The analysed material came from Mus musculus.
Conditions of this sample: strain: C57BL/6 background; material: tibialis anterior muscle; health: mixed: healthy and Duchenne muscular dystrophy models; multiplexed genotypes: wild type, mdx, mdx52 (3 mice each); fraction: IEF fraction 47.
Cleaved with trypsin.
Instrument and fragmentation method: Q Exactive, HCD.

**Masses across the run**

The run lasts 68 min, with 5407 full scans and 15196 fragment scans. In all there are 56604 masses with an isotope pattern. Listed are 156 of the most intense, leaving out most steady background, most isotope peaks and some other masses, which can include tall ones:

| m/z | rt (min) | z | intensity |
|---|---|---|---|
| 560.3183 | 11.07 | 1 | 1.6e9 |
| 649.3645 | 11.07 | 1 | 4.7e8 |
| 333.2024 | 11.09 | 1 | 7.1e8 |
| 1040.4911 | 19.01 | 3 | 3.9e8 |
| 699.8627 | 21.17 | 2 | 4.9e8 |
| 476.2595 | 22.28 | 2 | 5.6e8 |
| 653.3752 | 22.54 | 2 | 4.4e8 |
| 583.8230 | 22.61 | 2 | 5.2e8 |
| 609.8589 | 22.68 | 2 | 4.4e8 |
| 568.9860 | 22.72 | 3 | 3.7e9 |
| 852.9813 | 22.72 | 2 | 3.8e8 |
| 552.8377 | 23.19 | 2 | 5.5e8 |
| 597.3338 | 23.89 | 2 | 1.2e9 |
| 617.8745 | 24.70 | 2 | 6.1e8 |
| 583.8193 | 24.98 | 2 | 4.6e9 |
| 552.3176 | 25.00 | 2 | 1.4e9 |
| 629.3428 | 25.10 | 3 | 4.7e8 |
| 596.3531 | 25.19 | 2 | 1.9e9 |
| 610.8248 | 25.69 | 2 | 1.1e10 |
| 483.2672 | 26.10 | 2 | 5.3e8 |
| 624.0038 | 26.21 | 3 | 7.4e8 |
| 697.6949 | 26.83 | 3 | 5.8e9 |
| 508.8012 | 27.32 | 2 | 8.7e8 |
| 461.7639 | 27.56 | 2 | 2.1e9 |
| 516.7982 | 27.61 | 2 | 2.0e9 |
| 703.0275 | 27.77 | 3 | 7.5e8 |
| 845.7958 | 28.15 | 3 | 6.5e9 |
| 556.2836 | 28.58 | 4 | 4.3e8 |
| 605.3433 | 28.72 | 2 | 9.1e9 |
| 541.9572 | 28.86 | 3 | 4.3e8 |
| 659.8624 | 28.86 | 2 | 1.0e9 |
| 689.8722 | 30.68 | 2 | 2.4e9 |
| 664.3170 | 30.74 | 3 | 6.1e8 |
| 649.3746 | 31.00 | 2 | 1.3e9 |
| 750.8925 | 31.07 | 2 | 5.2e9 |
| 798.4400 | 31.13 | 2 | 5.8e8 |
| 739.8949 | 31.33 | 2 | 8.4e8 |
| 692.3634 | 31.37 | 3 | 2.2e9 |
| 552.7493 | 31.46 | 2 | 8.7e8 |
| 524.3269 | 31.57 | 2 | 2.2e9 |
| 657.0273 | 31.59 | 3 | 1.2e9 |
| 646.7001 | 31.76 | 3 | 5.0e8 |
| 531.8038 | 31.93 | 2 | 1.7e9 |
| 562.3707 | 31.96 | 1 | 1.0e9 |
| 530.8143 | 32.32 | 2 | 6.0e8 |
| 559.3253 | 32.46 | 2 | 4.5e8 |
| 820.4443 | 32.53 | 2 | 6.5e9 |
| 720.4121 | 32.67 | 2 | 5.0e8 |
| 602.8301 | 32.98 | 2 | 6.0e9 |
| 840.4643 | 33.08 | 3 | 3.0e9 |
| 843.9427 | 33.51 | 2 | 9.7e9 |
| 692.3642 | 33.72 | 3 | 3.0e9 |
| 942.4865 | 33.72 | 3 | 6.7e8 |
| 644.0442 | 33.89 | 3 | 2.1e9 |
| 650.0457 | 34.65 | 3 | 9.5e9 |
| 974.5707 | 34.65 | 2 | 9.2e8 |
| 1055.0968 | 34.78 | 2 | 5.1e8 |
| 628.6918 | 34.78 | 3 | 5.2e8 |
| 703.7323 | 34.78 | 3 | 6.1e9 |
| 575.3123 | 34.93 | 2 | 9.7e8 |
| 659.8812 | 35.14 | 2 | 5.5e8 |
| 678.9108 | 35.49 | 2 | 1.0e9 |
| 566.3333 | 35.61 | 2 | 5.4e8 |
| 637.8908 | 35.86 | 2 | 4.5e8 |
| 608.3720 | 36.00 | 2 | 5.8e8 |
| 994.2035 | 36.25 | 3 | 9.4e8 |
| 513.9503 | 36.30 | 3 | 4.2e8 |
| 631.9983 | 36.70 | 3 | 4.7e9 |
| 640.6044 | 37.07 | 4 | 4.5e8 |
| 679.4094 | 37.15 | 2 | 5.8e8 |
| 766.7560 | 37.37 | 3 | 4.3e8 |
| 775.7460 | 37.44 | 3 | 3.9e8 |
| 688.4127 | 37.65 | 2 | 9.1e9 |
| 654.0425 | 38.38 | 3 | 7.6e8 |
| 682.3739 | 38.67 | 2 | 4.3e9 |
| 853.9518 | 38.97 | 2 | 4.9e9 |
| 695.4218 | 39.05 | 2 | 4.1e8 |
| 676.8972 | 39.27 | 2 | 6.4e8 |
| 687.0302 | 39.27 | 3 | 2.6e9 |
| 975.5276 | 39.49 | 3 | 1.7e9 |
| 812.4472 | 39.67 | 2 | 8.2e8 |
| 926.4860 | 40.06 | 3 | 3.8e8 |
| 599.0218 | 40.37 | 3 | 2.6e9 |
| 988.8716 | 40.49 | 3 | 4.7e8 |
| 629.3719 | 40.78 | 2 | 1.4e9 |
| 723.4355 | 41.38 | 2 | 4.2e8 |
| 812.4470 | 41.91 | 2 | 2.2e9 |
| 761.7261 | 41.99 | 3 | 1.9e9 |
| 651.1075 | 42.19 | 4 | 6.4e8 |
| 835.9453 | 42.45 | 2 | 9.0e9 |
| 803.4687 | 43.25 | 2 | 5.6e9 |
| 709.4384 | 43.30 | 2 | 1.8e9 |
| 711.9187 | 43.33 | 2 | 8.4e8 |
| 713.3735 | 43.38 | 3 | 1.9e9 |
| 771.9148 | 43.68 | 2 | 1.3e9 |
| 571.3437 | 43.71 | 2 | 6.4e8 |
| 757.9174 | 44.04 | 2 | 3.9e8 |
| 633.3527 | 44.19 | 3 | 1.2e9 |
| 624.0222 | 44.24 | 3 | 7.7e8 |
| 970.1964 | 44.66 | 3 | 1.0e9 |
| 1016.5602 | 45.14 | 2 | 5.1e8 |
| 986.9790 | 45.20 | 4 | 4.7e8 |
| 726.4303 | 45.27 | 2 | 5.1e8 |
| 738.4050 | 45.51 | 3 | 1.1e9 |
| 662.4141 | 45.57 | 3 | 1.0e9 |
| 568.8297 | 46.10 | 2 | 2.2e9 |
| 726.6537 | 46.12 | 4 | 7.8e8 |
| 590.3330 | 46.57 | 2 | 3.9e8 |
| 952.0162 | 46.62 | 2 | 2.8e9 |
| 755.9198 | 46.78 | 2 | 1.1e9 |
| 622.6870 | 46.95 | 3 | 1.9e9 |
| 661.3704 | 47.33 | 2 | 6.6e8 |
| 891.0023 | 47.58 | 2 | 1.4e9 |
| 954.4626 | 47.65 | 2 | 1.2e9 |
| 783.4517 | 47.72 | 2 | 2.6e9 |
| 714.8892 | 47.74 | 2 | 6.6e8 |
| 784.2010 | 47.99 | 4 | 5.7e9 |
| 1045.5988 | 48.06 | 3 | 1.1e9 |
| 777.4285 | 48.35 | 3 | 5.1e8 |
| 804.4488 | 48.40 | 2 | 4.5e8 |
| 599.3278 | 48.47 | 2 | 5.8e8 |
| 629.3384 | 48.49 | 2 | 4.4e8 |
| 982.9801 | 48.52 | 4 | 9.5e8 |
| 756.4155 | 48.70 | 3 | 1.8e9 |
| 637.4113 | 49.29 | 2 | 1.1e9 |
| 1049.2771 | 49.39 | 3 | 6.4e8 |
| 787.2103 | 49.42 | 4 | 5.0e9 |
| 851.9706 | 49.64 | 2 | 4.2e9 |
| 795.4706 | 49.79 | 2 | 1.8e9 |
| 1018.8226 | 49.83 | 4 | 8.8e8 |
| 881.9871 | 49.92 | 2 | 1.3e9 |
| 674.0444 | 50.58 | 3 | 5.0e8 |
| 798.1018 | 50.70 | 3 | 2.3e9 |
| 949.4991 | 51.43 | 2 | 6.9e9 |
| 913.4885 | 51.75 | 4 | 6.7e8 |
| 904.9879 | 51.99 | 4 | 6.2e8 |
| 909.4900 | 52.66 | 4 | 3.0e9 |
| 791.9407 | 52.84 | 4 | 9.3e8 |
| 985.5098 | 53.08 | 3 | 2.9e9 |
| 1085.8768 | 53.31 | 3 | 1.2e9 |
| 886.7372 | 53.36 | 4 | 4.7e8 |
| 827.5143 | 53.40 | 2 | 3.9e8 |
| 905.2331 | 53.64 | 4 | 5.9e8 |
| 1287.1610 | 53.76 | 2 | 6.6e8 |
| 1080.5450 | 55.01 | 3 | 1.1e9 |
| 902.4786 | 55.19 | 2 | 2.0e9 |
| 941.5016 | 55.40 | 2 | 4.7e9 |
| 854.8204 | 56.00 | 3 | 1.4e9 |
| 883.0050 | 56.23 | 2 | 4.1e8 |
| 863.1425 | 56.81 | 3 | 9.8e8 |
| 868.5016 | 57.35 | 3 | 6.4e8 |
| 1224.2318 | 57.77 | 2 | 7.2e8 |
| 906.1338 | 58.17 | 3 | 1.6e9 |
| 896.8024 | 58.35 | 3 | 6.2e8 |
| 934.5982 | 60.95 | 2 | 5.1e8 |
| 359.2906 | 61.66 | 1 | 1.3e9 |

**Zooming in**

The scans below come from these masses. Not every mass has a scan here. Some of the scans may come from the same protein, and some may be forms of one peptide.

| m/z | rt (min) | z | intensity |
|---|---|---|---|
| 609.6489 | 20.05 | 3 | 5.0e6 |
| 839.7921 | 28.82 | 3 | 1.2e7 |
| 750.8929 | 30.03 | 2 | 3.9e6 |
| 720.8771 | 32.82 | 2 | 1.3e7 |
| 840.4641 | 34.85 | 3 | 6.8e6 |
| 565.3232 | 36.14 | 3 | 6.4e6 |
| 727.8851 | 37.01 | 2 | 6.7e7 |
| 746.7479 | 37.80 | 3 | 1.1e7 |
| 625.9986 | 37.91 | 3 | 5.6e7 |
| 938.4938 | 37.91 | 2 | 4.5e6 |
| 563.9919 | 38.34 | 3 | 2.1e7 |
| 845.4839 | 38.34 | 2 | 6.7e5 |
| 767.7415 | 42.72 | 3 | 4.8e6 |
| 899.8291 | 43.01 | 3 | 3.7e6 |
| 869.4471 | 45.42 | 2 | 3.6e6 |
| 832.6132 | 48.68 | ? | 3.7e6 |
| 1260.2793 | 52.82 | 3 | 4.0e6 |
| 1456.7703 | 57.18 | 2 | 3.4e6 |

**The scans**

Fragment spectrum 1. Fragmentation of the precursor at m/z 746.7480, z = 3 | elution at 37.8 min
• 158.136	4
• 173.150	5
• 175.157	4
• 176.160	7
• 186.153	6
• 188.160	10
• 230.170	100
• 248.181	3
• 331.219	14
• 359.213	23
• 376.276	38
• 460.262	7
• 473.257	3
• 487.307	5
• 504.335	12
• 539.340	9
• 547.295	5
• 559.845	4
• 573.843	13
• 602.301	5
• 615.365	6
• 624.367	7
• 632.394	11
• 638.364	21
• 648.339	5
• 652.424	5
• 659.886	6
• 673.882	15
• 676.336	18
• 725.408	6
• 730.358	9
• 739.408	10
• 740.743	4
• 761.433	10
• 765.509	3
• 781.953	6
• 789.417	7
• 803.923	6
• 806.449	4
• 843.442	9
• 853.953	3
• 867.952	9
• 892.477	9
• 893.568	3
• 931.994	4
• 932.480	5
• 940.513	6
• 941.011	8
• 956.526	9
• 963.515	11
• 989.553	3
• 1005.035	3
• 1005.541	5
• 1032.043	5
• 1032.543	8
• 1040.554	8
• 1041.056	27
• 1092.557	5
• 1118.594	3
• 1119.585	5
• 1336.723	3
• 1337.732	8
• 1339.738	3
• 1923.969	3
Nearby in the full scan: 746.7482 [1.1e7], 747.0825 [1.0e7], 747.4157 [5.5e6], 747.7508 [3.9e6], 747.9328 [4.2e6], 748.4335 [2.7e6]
Candidate peptides:
  [TMT6plex]-ETSELK[TMT6plex]EAMEQQK[TMT6plex]: 0.99
Marked peaks: 230.170 [whole tag], 376.276 [y_1], 359.213 [b_1], 638.364 [b_7^2], 676.336 [b_4], 673.882 [b_8^2], 331.219 [a_1], 573.843 [b_6^2], 504.335 [y_2], 632.394 [y_3], 963.515 [y_6], 739.408 [b_9^2], 761.433 [y_4], 892.477 [y_5], 867.952 [b_11^2], 941.011 [y_12^2 13C], 460.262 [b_2], 789.417 [b_5], 615.365 [y_3-17], 781.953 [y_9^2], 725.408 [y_8^2], 803.923 [b_10^2], 940.513 [y_12^2], 648.339 [a_4], 1092.557 [y_7], 547.295 [b_3], 487.307 [y_2-17], 740.743 [p-18^3], 473.257 [y_6-18^2]

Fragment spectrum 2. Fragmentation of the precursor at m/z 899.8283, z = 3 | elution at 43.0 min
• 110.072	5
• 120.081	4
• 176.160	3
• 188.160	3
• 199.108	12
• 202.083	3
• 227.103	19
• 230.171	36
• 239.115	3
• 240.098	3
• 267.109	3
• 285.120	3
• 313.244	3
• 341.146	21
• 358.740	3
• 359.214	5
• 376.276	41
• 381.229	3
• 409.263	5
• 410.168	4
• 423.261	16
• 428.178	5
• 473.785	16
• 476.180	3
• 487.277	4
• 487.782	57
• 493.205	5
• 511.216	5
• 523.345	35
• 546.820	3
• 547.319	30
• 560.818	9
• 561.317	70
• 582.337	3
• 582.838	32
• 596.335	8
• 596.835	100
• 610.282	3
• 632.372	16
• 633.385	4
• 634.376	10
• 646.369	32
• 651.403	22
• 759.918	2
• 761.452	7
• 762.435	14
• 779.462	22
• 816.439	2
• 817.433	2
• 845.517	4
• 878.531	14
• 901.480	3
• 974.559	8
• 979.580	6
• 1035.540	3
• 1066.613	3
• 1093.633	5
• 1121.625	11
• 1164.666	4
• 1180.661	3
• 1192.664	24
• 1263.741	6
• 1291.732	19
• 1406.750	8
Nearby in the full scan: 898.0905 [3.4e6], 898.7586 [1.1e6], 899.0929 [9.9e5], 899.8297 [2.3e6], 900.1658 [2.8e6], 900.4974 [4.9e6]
Candidate peptides:
  [TMT6plex]-EK[TMT6plex]EEFAVPENSTVQQFK[TMT6plex]: 0.99
Marked peaks: 596.835 [b_6^2], 561.317 [b_5^2], 487.782 [b_4^2], 376.276 [y_1], 230.171 [whole tag], 523.345 [y_2], 646.369 [b_7^2], 1192.664 [b_6], 779.462 [y_4], 651.403 [y_3], 341.146 [int PEN], 227.103 [int PE], 1291.732 [b_7], 423.261 [b_3^2], 762.435 [y_4-17], 878.531 [y_5], 199.108 [int PE-28], 1121.625 [b_5], 634.376 [y_3-17], 1406.750 [y_10], 974.559 [b_4], 761.452 [y_4-18], 979.580 [y_6], 1263.741 [a_7], 428.178 [int PENS], 359.214 [b_1], 1093.633 [a_5], 1164.666 [a_6], 845.517 [b_3], 120.081 [imm(F)], 1066.613 [y_7], 202.083 [int NS], 358.740 [b_2^2], 1180.661 [y_8], 901.480 [b_12-18^2], 816.439 [b_10^2]

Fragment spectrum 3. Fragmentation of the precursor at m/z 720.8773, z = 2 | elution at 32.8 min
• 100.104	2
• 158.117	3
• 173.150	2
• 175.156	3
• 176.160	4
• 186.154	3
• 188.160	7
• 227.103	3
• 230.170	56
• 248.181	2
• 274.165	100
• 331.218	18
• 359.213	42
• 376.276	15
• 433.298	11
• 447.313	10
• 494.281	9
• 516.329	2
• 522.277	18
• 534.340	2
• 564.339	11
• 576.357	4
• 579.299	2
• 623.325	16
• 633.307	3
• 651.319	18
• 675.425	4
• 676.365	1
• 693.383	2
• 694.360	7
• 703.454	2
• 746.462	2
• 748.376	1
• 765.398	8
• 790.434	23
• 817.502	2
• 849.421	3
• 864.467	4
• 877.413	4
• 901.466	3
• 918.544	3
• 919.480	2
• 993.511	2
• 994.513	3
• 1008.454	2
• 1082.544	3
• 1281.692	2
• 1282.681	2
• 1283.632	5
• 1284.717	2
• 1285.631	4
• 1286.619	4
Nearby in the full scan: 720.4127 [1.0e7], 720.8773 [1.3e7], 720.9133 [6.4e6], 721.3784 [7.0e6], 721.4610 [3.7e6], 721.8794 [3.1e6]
Candidate peptides:
  [TMT6plex]-EYEPEMGK[TMT6plex]: 0.99
Marked peaks: 230.170 [whole tag], 359.213 [b_1], 790.434 [y_5], 331.218 [a_1], 651.319 [b_3], 522.277 [b_2], 623.325 [a_3], 376.276 [y_1], 564.339 [y_3], 433.298 [y_2], 494.281 [a_2], 877.413 [b_5], 901.466 [y_6-18], 633.307 [b_3-18], 227.103 [int EP], 849.421 [a_5], 1082.544 [y_7], 919.480 [y_6], 693.383 [y_4], 1008.454 [b_6], 748.376 [b_4]
Probable co-eluting peptide: [TMT6plex]-EYTAAVEAK[TMT6plex] (2+), giving 447.313 [y_2], 576.357 [y_3], 675.425 [y_4], 694.360 [b_4], 746.462 [y_5], 765.398 [b_5], 817.502 [y_6], 864.467 [b_6], 918.544 [y_7], 993.511 [b_7]

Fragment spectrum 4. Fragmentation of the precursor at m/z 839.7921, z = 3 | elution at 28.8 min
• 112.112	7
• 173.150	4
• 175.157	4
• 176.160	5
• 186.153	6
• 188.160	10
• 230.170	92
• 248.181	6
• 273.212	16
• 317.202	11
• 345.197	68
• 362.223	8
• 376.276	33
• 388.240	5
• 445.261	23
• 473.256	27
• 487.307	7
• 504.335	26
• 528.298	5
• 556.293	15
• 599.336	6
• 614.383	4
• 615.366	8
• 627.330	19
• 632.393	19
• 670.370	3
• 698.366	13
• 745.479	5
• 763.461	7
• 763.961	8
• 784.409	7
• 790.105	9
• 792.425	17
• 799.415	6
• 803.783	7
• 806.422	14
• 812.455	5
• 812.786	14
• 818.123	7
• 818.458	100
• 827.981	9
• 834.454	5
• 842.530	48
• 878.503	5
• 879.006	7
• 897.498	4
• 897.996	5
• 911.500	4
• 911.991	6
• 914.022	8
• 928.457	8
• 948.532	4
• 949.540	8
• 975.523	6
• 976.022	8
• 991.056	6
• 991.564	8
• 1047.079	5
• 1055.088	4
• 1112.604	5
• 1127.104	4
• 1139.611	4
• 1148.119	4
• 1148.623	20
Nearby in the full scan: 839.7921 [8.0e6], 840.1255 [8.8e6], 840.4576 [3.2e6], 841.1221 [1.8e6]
Candidate peptides:
  [TMT6plex]-DQM[Oxidation]AATEQD[Dehydrated]K[TMT6plex]TPLQQK[TMT6plex]: 0.75
  [TMT6plex]-DQM[Oxidation]AATEQDK[TMT6plex]T[Dehydrated]PLQQK[TMT6plex]: 0.10
Marked peaks (first sequence): 818.458 [p-64^3], 230.170 [whole tag], 345.197 [b_1], 842.530 [y_5], 376.276 [y_1], 473.256 [b_2], 504.335 [y_2], 445.261 [a_2], 627.330 [b_4-64], 632.393 [y_3], 556.293 [b_3-64], 698.366 [b_5-64], 317.202 [a_1], 827.981 [y_10^2], 949.540 [y_13^2], 914.022 [y_12^2], 615.366 [y_3-17], 928.457 [b_7-64], 763.961 [y_9^2 13C], 763.461 [y_9^2], 879.006 [y_11^2 13C], 487.307 [y_2-17], 799.415 [b_6-64], 878.503 [y_11^2], 745.479 [y_4], 614.383 [y_3-18]

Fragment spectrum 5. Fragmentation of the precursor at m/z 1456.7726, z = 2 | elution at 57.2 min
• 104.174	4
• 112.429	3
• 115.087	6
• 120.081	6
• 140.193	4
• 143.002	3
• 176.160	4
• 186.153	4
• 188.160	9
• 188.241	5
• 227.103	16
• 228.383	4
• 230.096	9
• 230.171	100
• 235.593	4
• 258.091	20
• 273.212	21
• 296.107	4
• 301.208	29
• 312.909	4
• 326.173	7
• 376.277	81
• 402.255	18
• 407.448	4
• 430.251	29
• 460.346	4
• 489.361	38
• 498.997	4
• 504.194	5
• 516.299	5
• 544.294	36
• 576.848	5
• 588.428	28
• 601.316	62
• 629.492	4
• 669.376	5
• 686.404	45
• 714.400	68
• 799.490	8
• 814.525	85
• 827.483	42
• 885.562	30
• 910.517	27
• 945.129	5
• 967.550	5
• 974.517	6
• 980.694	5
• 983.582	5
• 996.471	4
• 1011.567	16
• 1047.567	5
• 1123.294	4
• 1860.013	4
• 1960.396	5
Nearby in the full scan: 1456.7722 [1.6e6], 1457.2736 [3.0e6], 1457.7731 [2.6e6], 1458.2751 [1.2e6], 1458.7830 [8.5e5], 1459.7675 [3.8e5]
Candidate peptides:
  [TMT6plex]-AENGLLM[Oxidation]TPC[Carbamidomethyl]YTANFVAPEVLK[TMT6plex]: 0.99
Marked peaks: 230.171 [whole tag], 814.525 [y_5], 376.277 [y_1], 714.400 [b_5], 601.316 [b_4], 686.404 [a_5], 827.483 [b_6], 489.361 [y_2], 544.294 [b_3], 885.562 [y_6], 301.208 [b_1], 430.251 [b_2], 588.428 [y_3], 910.517 [b_7-64], 273.212 [a_1], 258.091 [int PC[Carbamidomethyl]], 402.255 [a_2], 227.103 [int PE], 1011.567 [b_8-64], 230.096 [int PC[Carbamidomethyl]-28], 799.490 [a_6], 326.173 [int PEV], 974.517 [b_7], 120.081 [imm(F)], 516.299 [a_3]

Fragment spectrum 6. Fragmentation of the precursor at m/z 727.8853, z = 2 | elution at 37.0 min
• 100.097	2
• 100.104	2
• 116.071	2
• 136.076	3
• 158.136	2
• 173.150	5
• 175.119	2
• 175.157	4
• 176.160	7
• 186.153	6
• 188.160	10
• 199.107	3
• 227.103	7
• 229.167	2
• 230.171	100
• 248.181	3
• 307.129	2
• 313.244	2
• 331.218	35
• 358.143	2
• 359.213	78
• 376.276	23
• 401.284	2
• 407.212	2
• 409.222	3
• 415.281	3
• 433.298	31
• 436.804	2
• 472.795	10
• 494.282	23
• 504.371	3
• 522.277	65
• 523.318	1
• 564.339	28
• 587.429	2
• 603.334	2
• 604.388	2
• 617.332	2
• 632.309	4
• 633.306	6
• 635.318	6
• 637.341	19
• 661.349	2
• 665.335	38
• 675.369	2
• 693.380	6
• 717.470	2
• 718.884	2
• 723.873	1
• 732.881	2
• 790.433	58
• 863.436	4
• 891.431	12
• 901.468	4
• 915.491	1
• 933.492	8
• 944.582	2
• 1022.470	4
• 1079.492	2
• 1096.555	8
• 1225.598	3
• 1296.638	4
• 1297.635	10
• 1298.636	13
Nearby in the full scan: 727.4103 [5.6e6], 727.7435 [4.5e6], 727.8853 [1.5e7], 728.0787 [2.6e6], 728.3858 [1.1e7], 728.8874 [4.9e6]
Against scan 3, the neutral mass is about 14.02 Da heavier. Recurring here: that scan's b_1, b_2, y_1, y_2, y_3, y_4 and y_5. Moved by the same mass: that scan's b_3 to 665.335, b_5 to 891.431, b_6 to 1022.470, y_6 to 933.492, y_7 to 1096.555.
Candidate peptides:
  [TMT6plex]-EYE[Methyl]PEMGK[TMT6plex]: 0.90
Marked peaks: 230.171 [whole tag], 359.213 [b_1], 522.277 [b_2], 790.433 [y_5], 665.335 [b_3], 331.218 [a_1], 433.298 [y_2], 564.339 [y_3], 494.282 [a_2], 376.276 [y_1], 637.341 [a_3], 891.431 [b_5], 933.492 [y_6], 1096.555 [y_7], 227.103 [int PE], 693.380 [y_4], 1022.470 [b_6], 863.436 [a_5], 199.107 [int PE-28], 136.076 [imm(Y)], 358.143 [int PEM], 675.369 [y_4-18], 1079.492 [b_7], 307.129 [int YE[Methyl]], 718.884 [p-18^2]

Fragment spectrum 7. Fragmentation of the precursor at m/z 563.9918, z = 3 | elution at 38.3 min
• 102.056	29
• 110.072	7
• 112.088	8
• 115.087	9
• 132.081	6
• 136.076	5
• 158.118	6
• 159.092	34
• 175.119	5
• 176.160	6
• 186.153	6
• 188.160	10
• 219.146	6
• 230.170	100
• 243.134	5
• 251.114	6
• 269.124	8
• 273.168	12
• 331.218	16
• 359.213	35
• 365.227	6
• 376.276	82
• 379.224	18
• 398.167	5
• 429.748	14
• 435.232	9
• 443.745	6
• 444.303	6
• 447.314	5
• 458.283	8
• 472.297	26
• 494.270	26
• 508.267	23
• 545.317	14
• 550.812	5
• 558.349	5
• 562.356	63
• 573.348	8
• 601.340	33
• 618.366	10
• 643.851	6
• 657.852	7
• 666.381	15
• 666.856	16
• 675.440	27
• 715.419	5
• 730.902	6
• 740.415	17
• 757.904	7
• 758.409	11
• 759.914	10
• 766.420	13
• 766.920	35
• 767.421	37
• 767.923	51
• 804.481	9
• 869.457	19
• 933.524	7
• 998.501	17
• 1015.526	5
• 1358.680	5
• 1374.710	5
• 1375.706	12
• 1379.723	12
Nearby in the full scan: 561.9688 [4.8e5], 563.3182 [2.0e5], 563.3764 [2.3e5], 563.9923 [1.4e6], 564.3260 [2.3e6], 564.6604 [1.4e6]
Candidate peptides:
  [TMT6plex]-ELEREELWK[TMT6plex]: 0.99
Marked peaks: 230.170 [whole tag], 376.276 [y_1], 562.356 [y_2], 359.213 [b_1], 159.092 [imm(W)], 601.340 [b_3], 102.056 [imm(E)], 675.440 [y_3], 472.297 [b_2], 508.267 [b_6^2], 869.457 [b_5-17], 379.224 [b_4^2], 740.415 [b_4-17], 998.501 [b_6-17], 331.218 [a_1], 666.381 [y_8^2], 545.317 [y_6^2], 273.168 [y_2-17^2], 435.232 [b_5-17^2], 804.481 [y_4], 112.088 [imm(R-17)], 573.348 [a_3], 933.524 [y_5], 657.852 [b_8^2], 444.303 [a_2], 443.745 [b_5^2], 1015.526 [b_6], 243.134 [int LE]

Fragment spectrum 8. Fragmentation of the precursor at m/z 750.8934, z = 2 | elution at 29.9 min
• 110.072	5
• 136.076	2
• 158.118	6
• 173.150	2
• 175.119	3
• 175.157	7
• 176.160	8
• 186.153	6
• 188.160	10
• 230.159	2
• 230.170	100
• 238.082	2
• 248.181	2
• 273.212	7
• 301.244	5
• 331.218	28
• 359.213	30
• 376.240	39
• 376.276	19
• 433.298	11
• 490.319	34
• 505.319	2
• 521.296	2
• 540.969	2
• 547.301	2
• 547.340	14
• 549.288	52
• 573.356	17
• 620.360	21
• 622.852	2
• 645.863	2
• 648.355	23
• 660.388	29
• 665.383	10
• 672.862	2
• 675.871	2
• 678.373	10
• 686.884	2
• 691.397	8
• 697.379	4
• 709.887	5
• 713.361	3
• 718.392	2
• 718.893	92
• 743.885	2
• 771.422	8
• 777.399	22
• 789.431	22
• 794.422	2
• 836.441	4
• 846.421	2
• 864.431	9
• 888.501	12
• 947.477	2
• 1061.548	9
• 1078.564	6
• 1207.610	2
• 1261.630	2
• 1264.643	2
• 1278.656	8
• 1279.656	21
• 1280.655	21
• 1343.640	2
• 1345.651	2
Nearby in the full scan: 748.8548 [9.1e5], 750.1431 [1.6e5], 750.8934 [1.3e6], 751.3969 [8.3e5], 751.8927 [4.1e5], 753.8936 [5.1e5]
Candidate peptides:
  [TMT6plex]-EW[Trp->Kynurenin]VESM[Oxidation]GGK[TMT6plex]: 0.90
Marked peaks: 230.170 [whole tag], 718.893 [p-64^2], 549.288 [b_2], 490.319 [y_3], 359.213 [b_1], 660.388 [y_5-64], 331.218 [a_1], 648.355 [b_3], 789.431 [y_6-64], 777.399 [b_4], 620.360 [a_3], 376.276 [y_1], 573.356 [y_4-64], 888.501 [y_7-64], 433.298 [y_2], 864.431 [b_5], 836.441 [a_5], 521.296 [a_2], 846.421 [b_5-18]

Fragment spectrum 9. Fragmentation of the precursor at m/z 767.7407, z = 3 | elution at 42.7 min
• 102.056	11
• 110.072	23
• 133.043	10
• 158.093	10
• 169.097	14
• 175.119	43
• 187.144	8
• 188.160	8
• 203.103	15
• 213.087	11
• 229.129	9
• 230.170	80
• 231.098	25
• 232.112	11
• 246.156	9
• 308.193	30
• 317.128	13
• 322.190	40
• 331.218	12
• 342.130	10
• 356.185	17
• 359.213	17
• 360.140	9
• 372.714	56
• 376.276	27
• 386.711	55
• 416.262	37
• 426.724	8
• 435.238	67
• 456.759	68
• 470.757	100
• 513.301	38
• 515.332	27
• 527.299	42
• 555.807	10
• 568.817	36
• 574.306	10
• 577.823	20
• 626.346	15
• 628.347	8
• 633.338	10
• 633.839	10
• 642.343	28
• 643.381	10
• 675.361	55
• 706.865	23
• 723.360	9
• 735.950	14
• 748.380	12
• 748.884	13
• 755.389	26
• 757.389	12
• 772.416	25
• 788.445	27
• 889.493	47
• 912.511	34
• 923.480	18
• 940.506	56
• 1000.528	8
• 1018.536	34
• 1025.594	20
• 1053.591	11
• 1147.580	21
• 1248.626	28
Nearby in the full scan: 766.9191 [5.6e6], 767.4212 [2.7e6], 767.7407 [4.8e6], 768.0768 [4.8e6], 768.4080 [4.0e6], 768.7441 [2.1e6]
Candidate peptides:
  [TMT6plex]-ARGEEPAITEETLC[Carbamidomethyl]VGLAR: 0.99
Marked peaks: 470.757 [b_7^2], 230.170 [whole tag], 435.238 [b_6^2], 940.506 [b_7], 675.361 [y_6], 386.711 [b_5^2], 889.493 [y_8], 175.119 [y_1], 527.299 [b_8^2], 322.190 [b_4^2], 416.262 [y_4], 568.817 [b_9-18^2], 912.511 [a_7], 1018.536 [y_9], 1248.626 [y_11], 642.343 [b_10^2], 515.332 [y_5], 788.445 [y_7], 755.389 [b_5-17], 772.416 [b_5], 231.098 [int TE], 706.865 [b_11^2], 1147.580 [y_10], 1025.594 [a_8], 577.823 [b_9^2], 923.480 [b_7-17], 203.103 [int TE-28], 626.346 [b_4-17], 169.097 [int PA], 748.884 [b_12-18^2 13C], 317.128 [int C[Carbamidomethyl]VG], 757.389 [b_12^2], 748.380 [b_12-18^2], 102.056 [imm(E)], 213.087 [int TE-18], 1053.591 [b_8], 633.839 [b_10-18^2 13C], 633.338 [b_10-18^2], 342.130 [int TEE-18], 158.093 [y_1-17], 133.043 [imm(C(cam))], 246.156 [y_2], 229.129 [y_2-17], 360.140 [int TEE], 426.724 [b_6-17^2], 1000.528 [y_9-18]

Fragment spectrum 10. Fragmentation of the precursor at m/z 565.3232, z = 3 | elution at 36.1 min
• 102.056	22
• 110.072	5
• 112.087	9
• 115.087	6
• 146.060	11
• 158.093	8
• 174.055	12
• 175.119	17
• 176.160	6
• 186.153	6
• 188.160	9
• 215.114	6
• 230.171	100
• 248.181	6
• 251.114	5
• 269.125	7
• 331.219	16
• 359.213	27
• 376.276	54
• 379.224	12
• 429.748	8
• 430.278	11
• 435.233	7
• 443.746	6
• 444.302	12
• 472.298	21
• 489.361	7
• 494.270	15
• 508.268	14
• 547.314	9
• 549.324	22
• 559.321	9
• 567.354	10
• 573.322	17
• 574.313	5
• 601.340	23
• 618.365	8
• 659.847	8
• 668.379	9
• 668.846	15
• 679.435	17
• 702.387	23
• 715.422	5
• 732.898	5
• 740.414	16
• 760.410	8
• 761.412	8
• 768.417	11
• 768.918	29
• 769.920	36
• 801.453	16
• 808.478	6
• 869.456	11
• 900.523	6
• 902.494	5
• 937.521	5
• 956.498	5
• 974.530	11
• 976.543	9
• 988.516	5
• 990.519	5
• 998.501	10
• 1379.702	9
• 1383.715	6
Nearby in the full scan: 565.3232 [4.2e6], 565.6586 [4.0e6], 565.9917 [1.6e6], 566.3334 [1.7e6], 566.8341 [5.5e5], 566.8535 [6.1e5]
Relative to scan 7, the neutral mass is about 3.99 Da heavier. Shared peaks include that scan's b_1, b_2, b_3, b_4^2, b_5^2, b_6^2 and y_1. Moved by the same mass, divided by the ion's charge: that scan's b_8^2 to 659.847, y_3 to 679.435, y_4 to 808.478, y_5 to 937.521, y_6^2 to 547.314.
Candidate peptides:
  [TMT6plex]-ELEREELW[Trp->Kynurenin]K[TMT6plex]: 0.90
Marked peaks: 230.171 [whole tag], 376.276 [y_1], 359.213 [b_1], 601.340 [b_3], 102.056 [imm(E)], 549.324 [y_2-17], 472.298 [b_2], 679.435 [y_3], 331.219 [a_1], 740.414 [b_4-17], 508.268 [b_6^2], 444.302 [a_2], 379.224 [b_4^2], 869.456 [b_5-17], 998.501 [b_6-17], 112.087 [imm(R-17)], 668.379 [y_8^2], 547.314 [y_6^2], 559.321 [p-18^3], 659.847 [b_8^2], 435.233 [b_5-17^2], 443.746 [b_5^2], 808.478 [y_4], 937.521 [y_5]

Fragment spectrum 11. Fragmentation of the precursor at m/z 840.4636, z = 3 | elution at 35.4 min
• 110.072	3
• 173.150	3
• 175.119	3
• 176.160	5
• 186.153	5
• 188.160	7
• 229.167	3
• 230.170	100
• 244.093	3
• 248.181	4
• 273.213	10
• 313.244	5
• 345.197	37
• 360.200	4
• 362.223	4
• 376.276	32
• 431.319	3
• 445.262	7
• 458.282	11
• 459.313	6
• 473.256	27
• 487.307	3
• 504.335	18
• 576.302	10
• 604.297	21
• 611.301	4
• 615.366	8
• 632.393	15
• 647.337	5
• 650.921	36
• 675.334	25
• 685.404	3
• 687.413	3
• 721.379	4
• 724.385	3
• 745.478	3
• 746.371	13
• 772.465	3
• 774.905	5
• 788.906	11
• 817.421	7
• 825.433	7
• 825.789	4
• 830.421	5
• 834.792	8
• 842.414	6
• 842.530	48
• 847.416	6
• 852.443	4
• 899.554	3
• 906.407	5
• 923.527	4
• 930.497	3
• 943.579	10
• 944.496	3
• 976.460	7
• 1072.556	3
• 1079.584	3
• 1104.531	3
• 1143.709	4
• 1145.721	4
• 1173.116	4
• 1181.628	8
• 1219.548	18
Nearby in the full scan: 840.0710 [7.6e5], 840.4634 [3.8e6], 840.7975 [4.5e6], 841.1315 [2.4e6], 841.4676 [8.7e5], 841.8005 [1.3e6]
Candidate peptides:
  [TMT6plex]-DQMAATEQDK[TMT6plex]TPLQQK[TMT6plex]: 0.99
Marked peaks: 230.170 [whole tag], 842.530 [y_5], 345.197 [b_1], 650.921 [y_7^2], 376.276 [y_1], 473.256 [b_2], 675.334 [b_4], 604.297 [b_3], 504.335 [y_2], 1219.548 [b_9], 632.393 [y_3], 746.371 [b_5], 788.906 [b_10^2], 943.579 [y_6], 576.302 [a_3], 834.792 [p-17^3], 615.366 [y_3-17], 445.262 [a_2], 976.460 [b_7], 847.416 [b_6], 459.313 [int K[TMT6plex]T], 647.337 [a_4], 830.421 [b_11-18^2], 487.307 [y_2-17], 244.093 [int QD], 745.478 [y_4], 772.465 [y_9^2], 944.496 [b_13^2], 1079.584 [y_15-17^2], 431.319 [int K[TMT6plex]T-28], 1072.556 [b_15^2]

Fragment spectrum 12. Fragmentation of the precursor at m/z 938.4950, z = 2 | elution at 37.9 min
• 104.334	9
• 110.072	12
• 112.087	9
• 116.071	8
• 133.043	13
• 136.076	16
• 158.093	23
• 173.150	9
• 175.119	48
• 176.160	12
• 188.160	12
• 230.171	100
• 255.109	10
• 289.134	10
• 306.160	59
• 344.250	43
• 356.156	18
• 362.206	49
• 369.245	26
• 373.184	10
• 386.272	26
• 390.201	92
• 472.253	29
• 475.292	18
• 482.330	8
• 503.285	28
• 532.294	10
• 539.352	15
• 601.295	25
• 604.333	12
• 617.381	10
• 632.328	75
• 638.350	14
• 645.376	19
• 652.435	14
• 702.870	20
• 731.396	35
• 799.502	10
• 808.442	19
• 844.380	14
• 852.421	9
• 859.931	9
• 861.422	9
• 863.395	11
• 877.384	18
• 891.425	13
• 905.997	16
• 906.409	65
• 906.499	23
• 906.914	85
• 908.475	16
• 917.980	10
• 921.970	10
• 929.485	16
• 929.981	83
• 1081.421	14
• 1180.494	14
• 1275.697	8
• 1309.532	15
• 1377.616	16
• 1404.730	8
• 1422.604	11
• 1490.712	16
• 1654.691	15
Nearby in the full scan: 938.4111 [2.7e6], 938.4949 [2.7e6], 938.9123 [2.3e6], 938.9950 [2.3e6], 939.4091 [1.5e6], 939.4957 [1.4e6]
Candidate peptides:
  [TMT6plex]-RIGIFSENEEVTD[Dehydrated]R: 0.90
Marked peaks: 230.171 [whole tag], 929.981 [p-17^2], 175.119 [y_1], 472.253 [y_4], 386.272 [b_1], 601.295 [y_5], 158.093 [y_1-17], 702.870 [b_10^2], 356.156 [y_3-17], 929.485 [p-18^2], 1490.712 [y_13], 539.352 [b_3-17], 638.350 [b_9^2], 652.435 [b_4-17], 844.380 [y_7], 373.184 [y_3], 799.502 [b_5-17], 255.109 [y_2-17], 112.087 [imm(R-17)], 482.330 [b_2-17], 1275.697 [b_9], 1404.730 [b_10]

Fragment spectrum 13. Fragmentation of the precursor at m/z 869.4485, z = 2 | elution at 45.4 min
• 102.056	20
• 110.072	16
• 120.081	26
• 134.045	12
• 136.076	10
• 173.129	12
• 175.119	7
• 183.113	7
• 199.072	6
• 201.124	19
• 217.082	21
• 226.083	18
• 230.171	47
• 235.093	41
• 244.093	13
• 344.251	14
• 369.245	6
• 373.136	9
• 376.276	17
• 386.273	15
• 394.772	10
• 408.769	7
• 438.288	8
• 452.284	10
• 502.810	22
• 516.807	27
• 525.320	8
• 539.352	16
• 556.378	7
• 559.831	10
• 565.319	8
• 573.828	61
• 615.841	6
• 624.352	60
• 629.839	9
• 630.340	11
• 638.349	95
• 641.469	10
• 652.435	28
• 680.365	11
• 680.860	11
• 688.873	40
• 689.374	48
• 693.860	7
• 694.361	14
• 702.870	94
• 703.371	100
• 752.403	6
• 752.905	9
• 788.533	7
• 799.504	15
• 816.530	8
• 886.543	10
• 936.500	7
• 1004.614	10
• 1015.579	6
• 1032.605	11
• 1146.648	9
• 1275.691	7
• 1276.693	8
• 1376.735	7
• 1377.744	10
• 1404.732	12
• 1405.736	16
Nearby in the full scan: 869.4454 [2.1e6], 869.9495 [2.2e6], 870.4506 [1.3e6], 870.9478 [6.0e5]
Relative to scan 12, the neutral mass is about 138.09 Da lighter. The peaks in common include that scan's b_1, b_9, b_9^2, b_10 and b_10^2. Shifted by that mass: that scan's y_3 to 235.093 (y_2 here).
Candidate peptides:
  [TMT6plex]-RIGIFSENEEVTD: 0.99
Marked peaks: 703.371 [b_10^2 13C], 638.349 [b_9^2], 702.870 [b_10^2], 573.828 [b_8^2], 230.171 [whole tag], 235.093 [y_2], 652.435 [b_4-17], 516.807 [b_7^2], 120.081 [imm(F)], 217.082 [y_2-18], 102.056 [imm(E)], 201.124 [int VT], 226.083 [int EN-18], 1405.736 [b_10 13C], 539.352 [b_3-17], 386.273 [b_1], 799.504 [b_5-17], 694.361 [b_10-17^2], 244.093 [int EN], 1404.732 [b_10], 173.129 [int VT-28], 134.045 [y_1], 1032.605 [b_7], 630.340 [b_9-17^2 13C], 452.284 [b_6^2], 1004.614 [a_7], 1377.744 [a_10 13C], 886.543 [b_6-17], 373.136 [int ENE], 752.905 [b_11^2 13C], 629.839 [b_9-17^2], 1146.648 [b_8], 1276.693 [b_9 13C], 816.530 [b_5], 565.319 [b_8-17^2], 1376.735 [a_10], 693.860 [b_10-18^2], 556.378 [b_3], 1275.691 [b_9], 183.113 [int VT-18], 788.533 [a_5], 752.403 [b_11^2], 1015.579 [b_7-17]

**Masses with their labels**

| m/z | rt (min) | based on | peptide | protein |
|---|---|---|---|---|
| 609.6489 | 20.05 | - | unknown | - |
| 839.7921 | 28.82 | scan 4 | [TMT6plex]-DQM[Oxidation]AATEQD[Dehydrated]K[TMT6plex]TPLQQK[TMT6plex] (site uncertain) | Atp2a1 |
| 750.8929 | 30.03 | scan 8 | [TMT6plex]-EW[Trp->Kynurenin]VESM[Oxidation]GGK[TMT6plex] | St13 |
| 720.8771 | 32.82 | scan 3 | [TMT6plex]-EYEPEMGK[TMT6plex] | Atp2a1 (or a close relative) |
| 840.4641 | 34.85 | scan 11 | [TMT6plex]-DQMAATEQDK[TMT6plex]TPLQQK[TMT6plex] | Atp2a1 |
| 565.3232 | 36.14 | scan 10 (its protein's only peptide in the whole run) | [TMT6plex]-ELEREELW[Trp->Kynurenin]K[TMT6plex] | Ppp2r5a (rests on one peptide) |
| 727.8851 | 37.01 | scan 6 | [TMT6plex]-EYE[Methyl]PEMGK[TMT6plex] | Atp2a1 (or a close relative) |
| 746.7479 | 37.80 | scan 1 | [TMT6plex]-ETSELK[TMT6plex]EAMEQQK[TMT6plex] | Rrbp1 |
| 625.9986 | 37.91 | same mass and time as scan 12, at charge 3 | [TMT6plex]-RIGIFSENEEVTD[Dehydrated]R | Atp2a1 |
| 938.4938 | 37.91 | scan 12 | [TMT6plex]-RIGIFSENEEVTD[Dehydrated]R | Atp2a1 |
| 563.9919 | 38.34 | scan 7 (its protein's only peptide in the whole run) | [TMT6plex]-ELEREELWK[TMT6plex] | Ppp2r5a (rests on one peptide) |
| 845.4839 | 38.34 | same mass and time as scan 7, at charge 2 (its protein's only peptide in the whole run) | [TMT6plex]-ELEREELWK[TMT6plex] | Ppp2r5a (rests on one peptide) |
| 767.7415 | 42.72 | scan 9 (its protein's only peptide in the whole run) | [TMT6plex]-ARGEEPAITEETLC[Carbamidomethyl]VGLAR | Dph5 (rests on one peptide) |
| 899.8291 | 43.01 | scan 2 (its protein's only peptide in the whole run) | [TMT6plex]-EK[TMT6plex]EEFAVPENSTVQQFK[TMT6plex] | Ubqln2 (rests on one peptide) |
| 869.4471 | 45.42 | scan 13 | [TMT6plex]-RIGIFSENEEVTD | Atp2a1 |
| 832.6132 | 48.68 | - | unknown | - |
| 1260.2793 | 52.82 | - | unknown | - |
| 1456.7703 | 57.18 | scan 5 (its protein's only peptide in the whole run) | [TMT6plex]-AENGLLM[Oxidation]TPC[Carbamidomethyl]YTANFVAPEVLK[TMT6plex] | Rps6ka3 (or a close relative) (rests on one peptide) |

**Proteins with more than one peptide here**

- Scans 3, 4, 6, 11, 12 and 13: 4 peptides of Sarcoplasmic/endoplasmic reticulum calcium ATPase 1 (Atp2a1, Q8R429). These scans cover residues 121-128, 237-252 and 638-651 of its 994 residues. 1 of the peptides could also come from a close relative.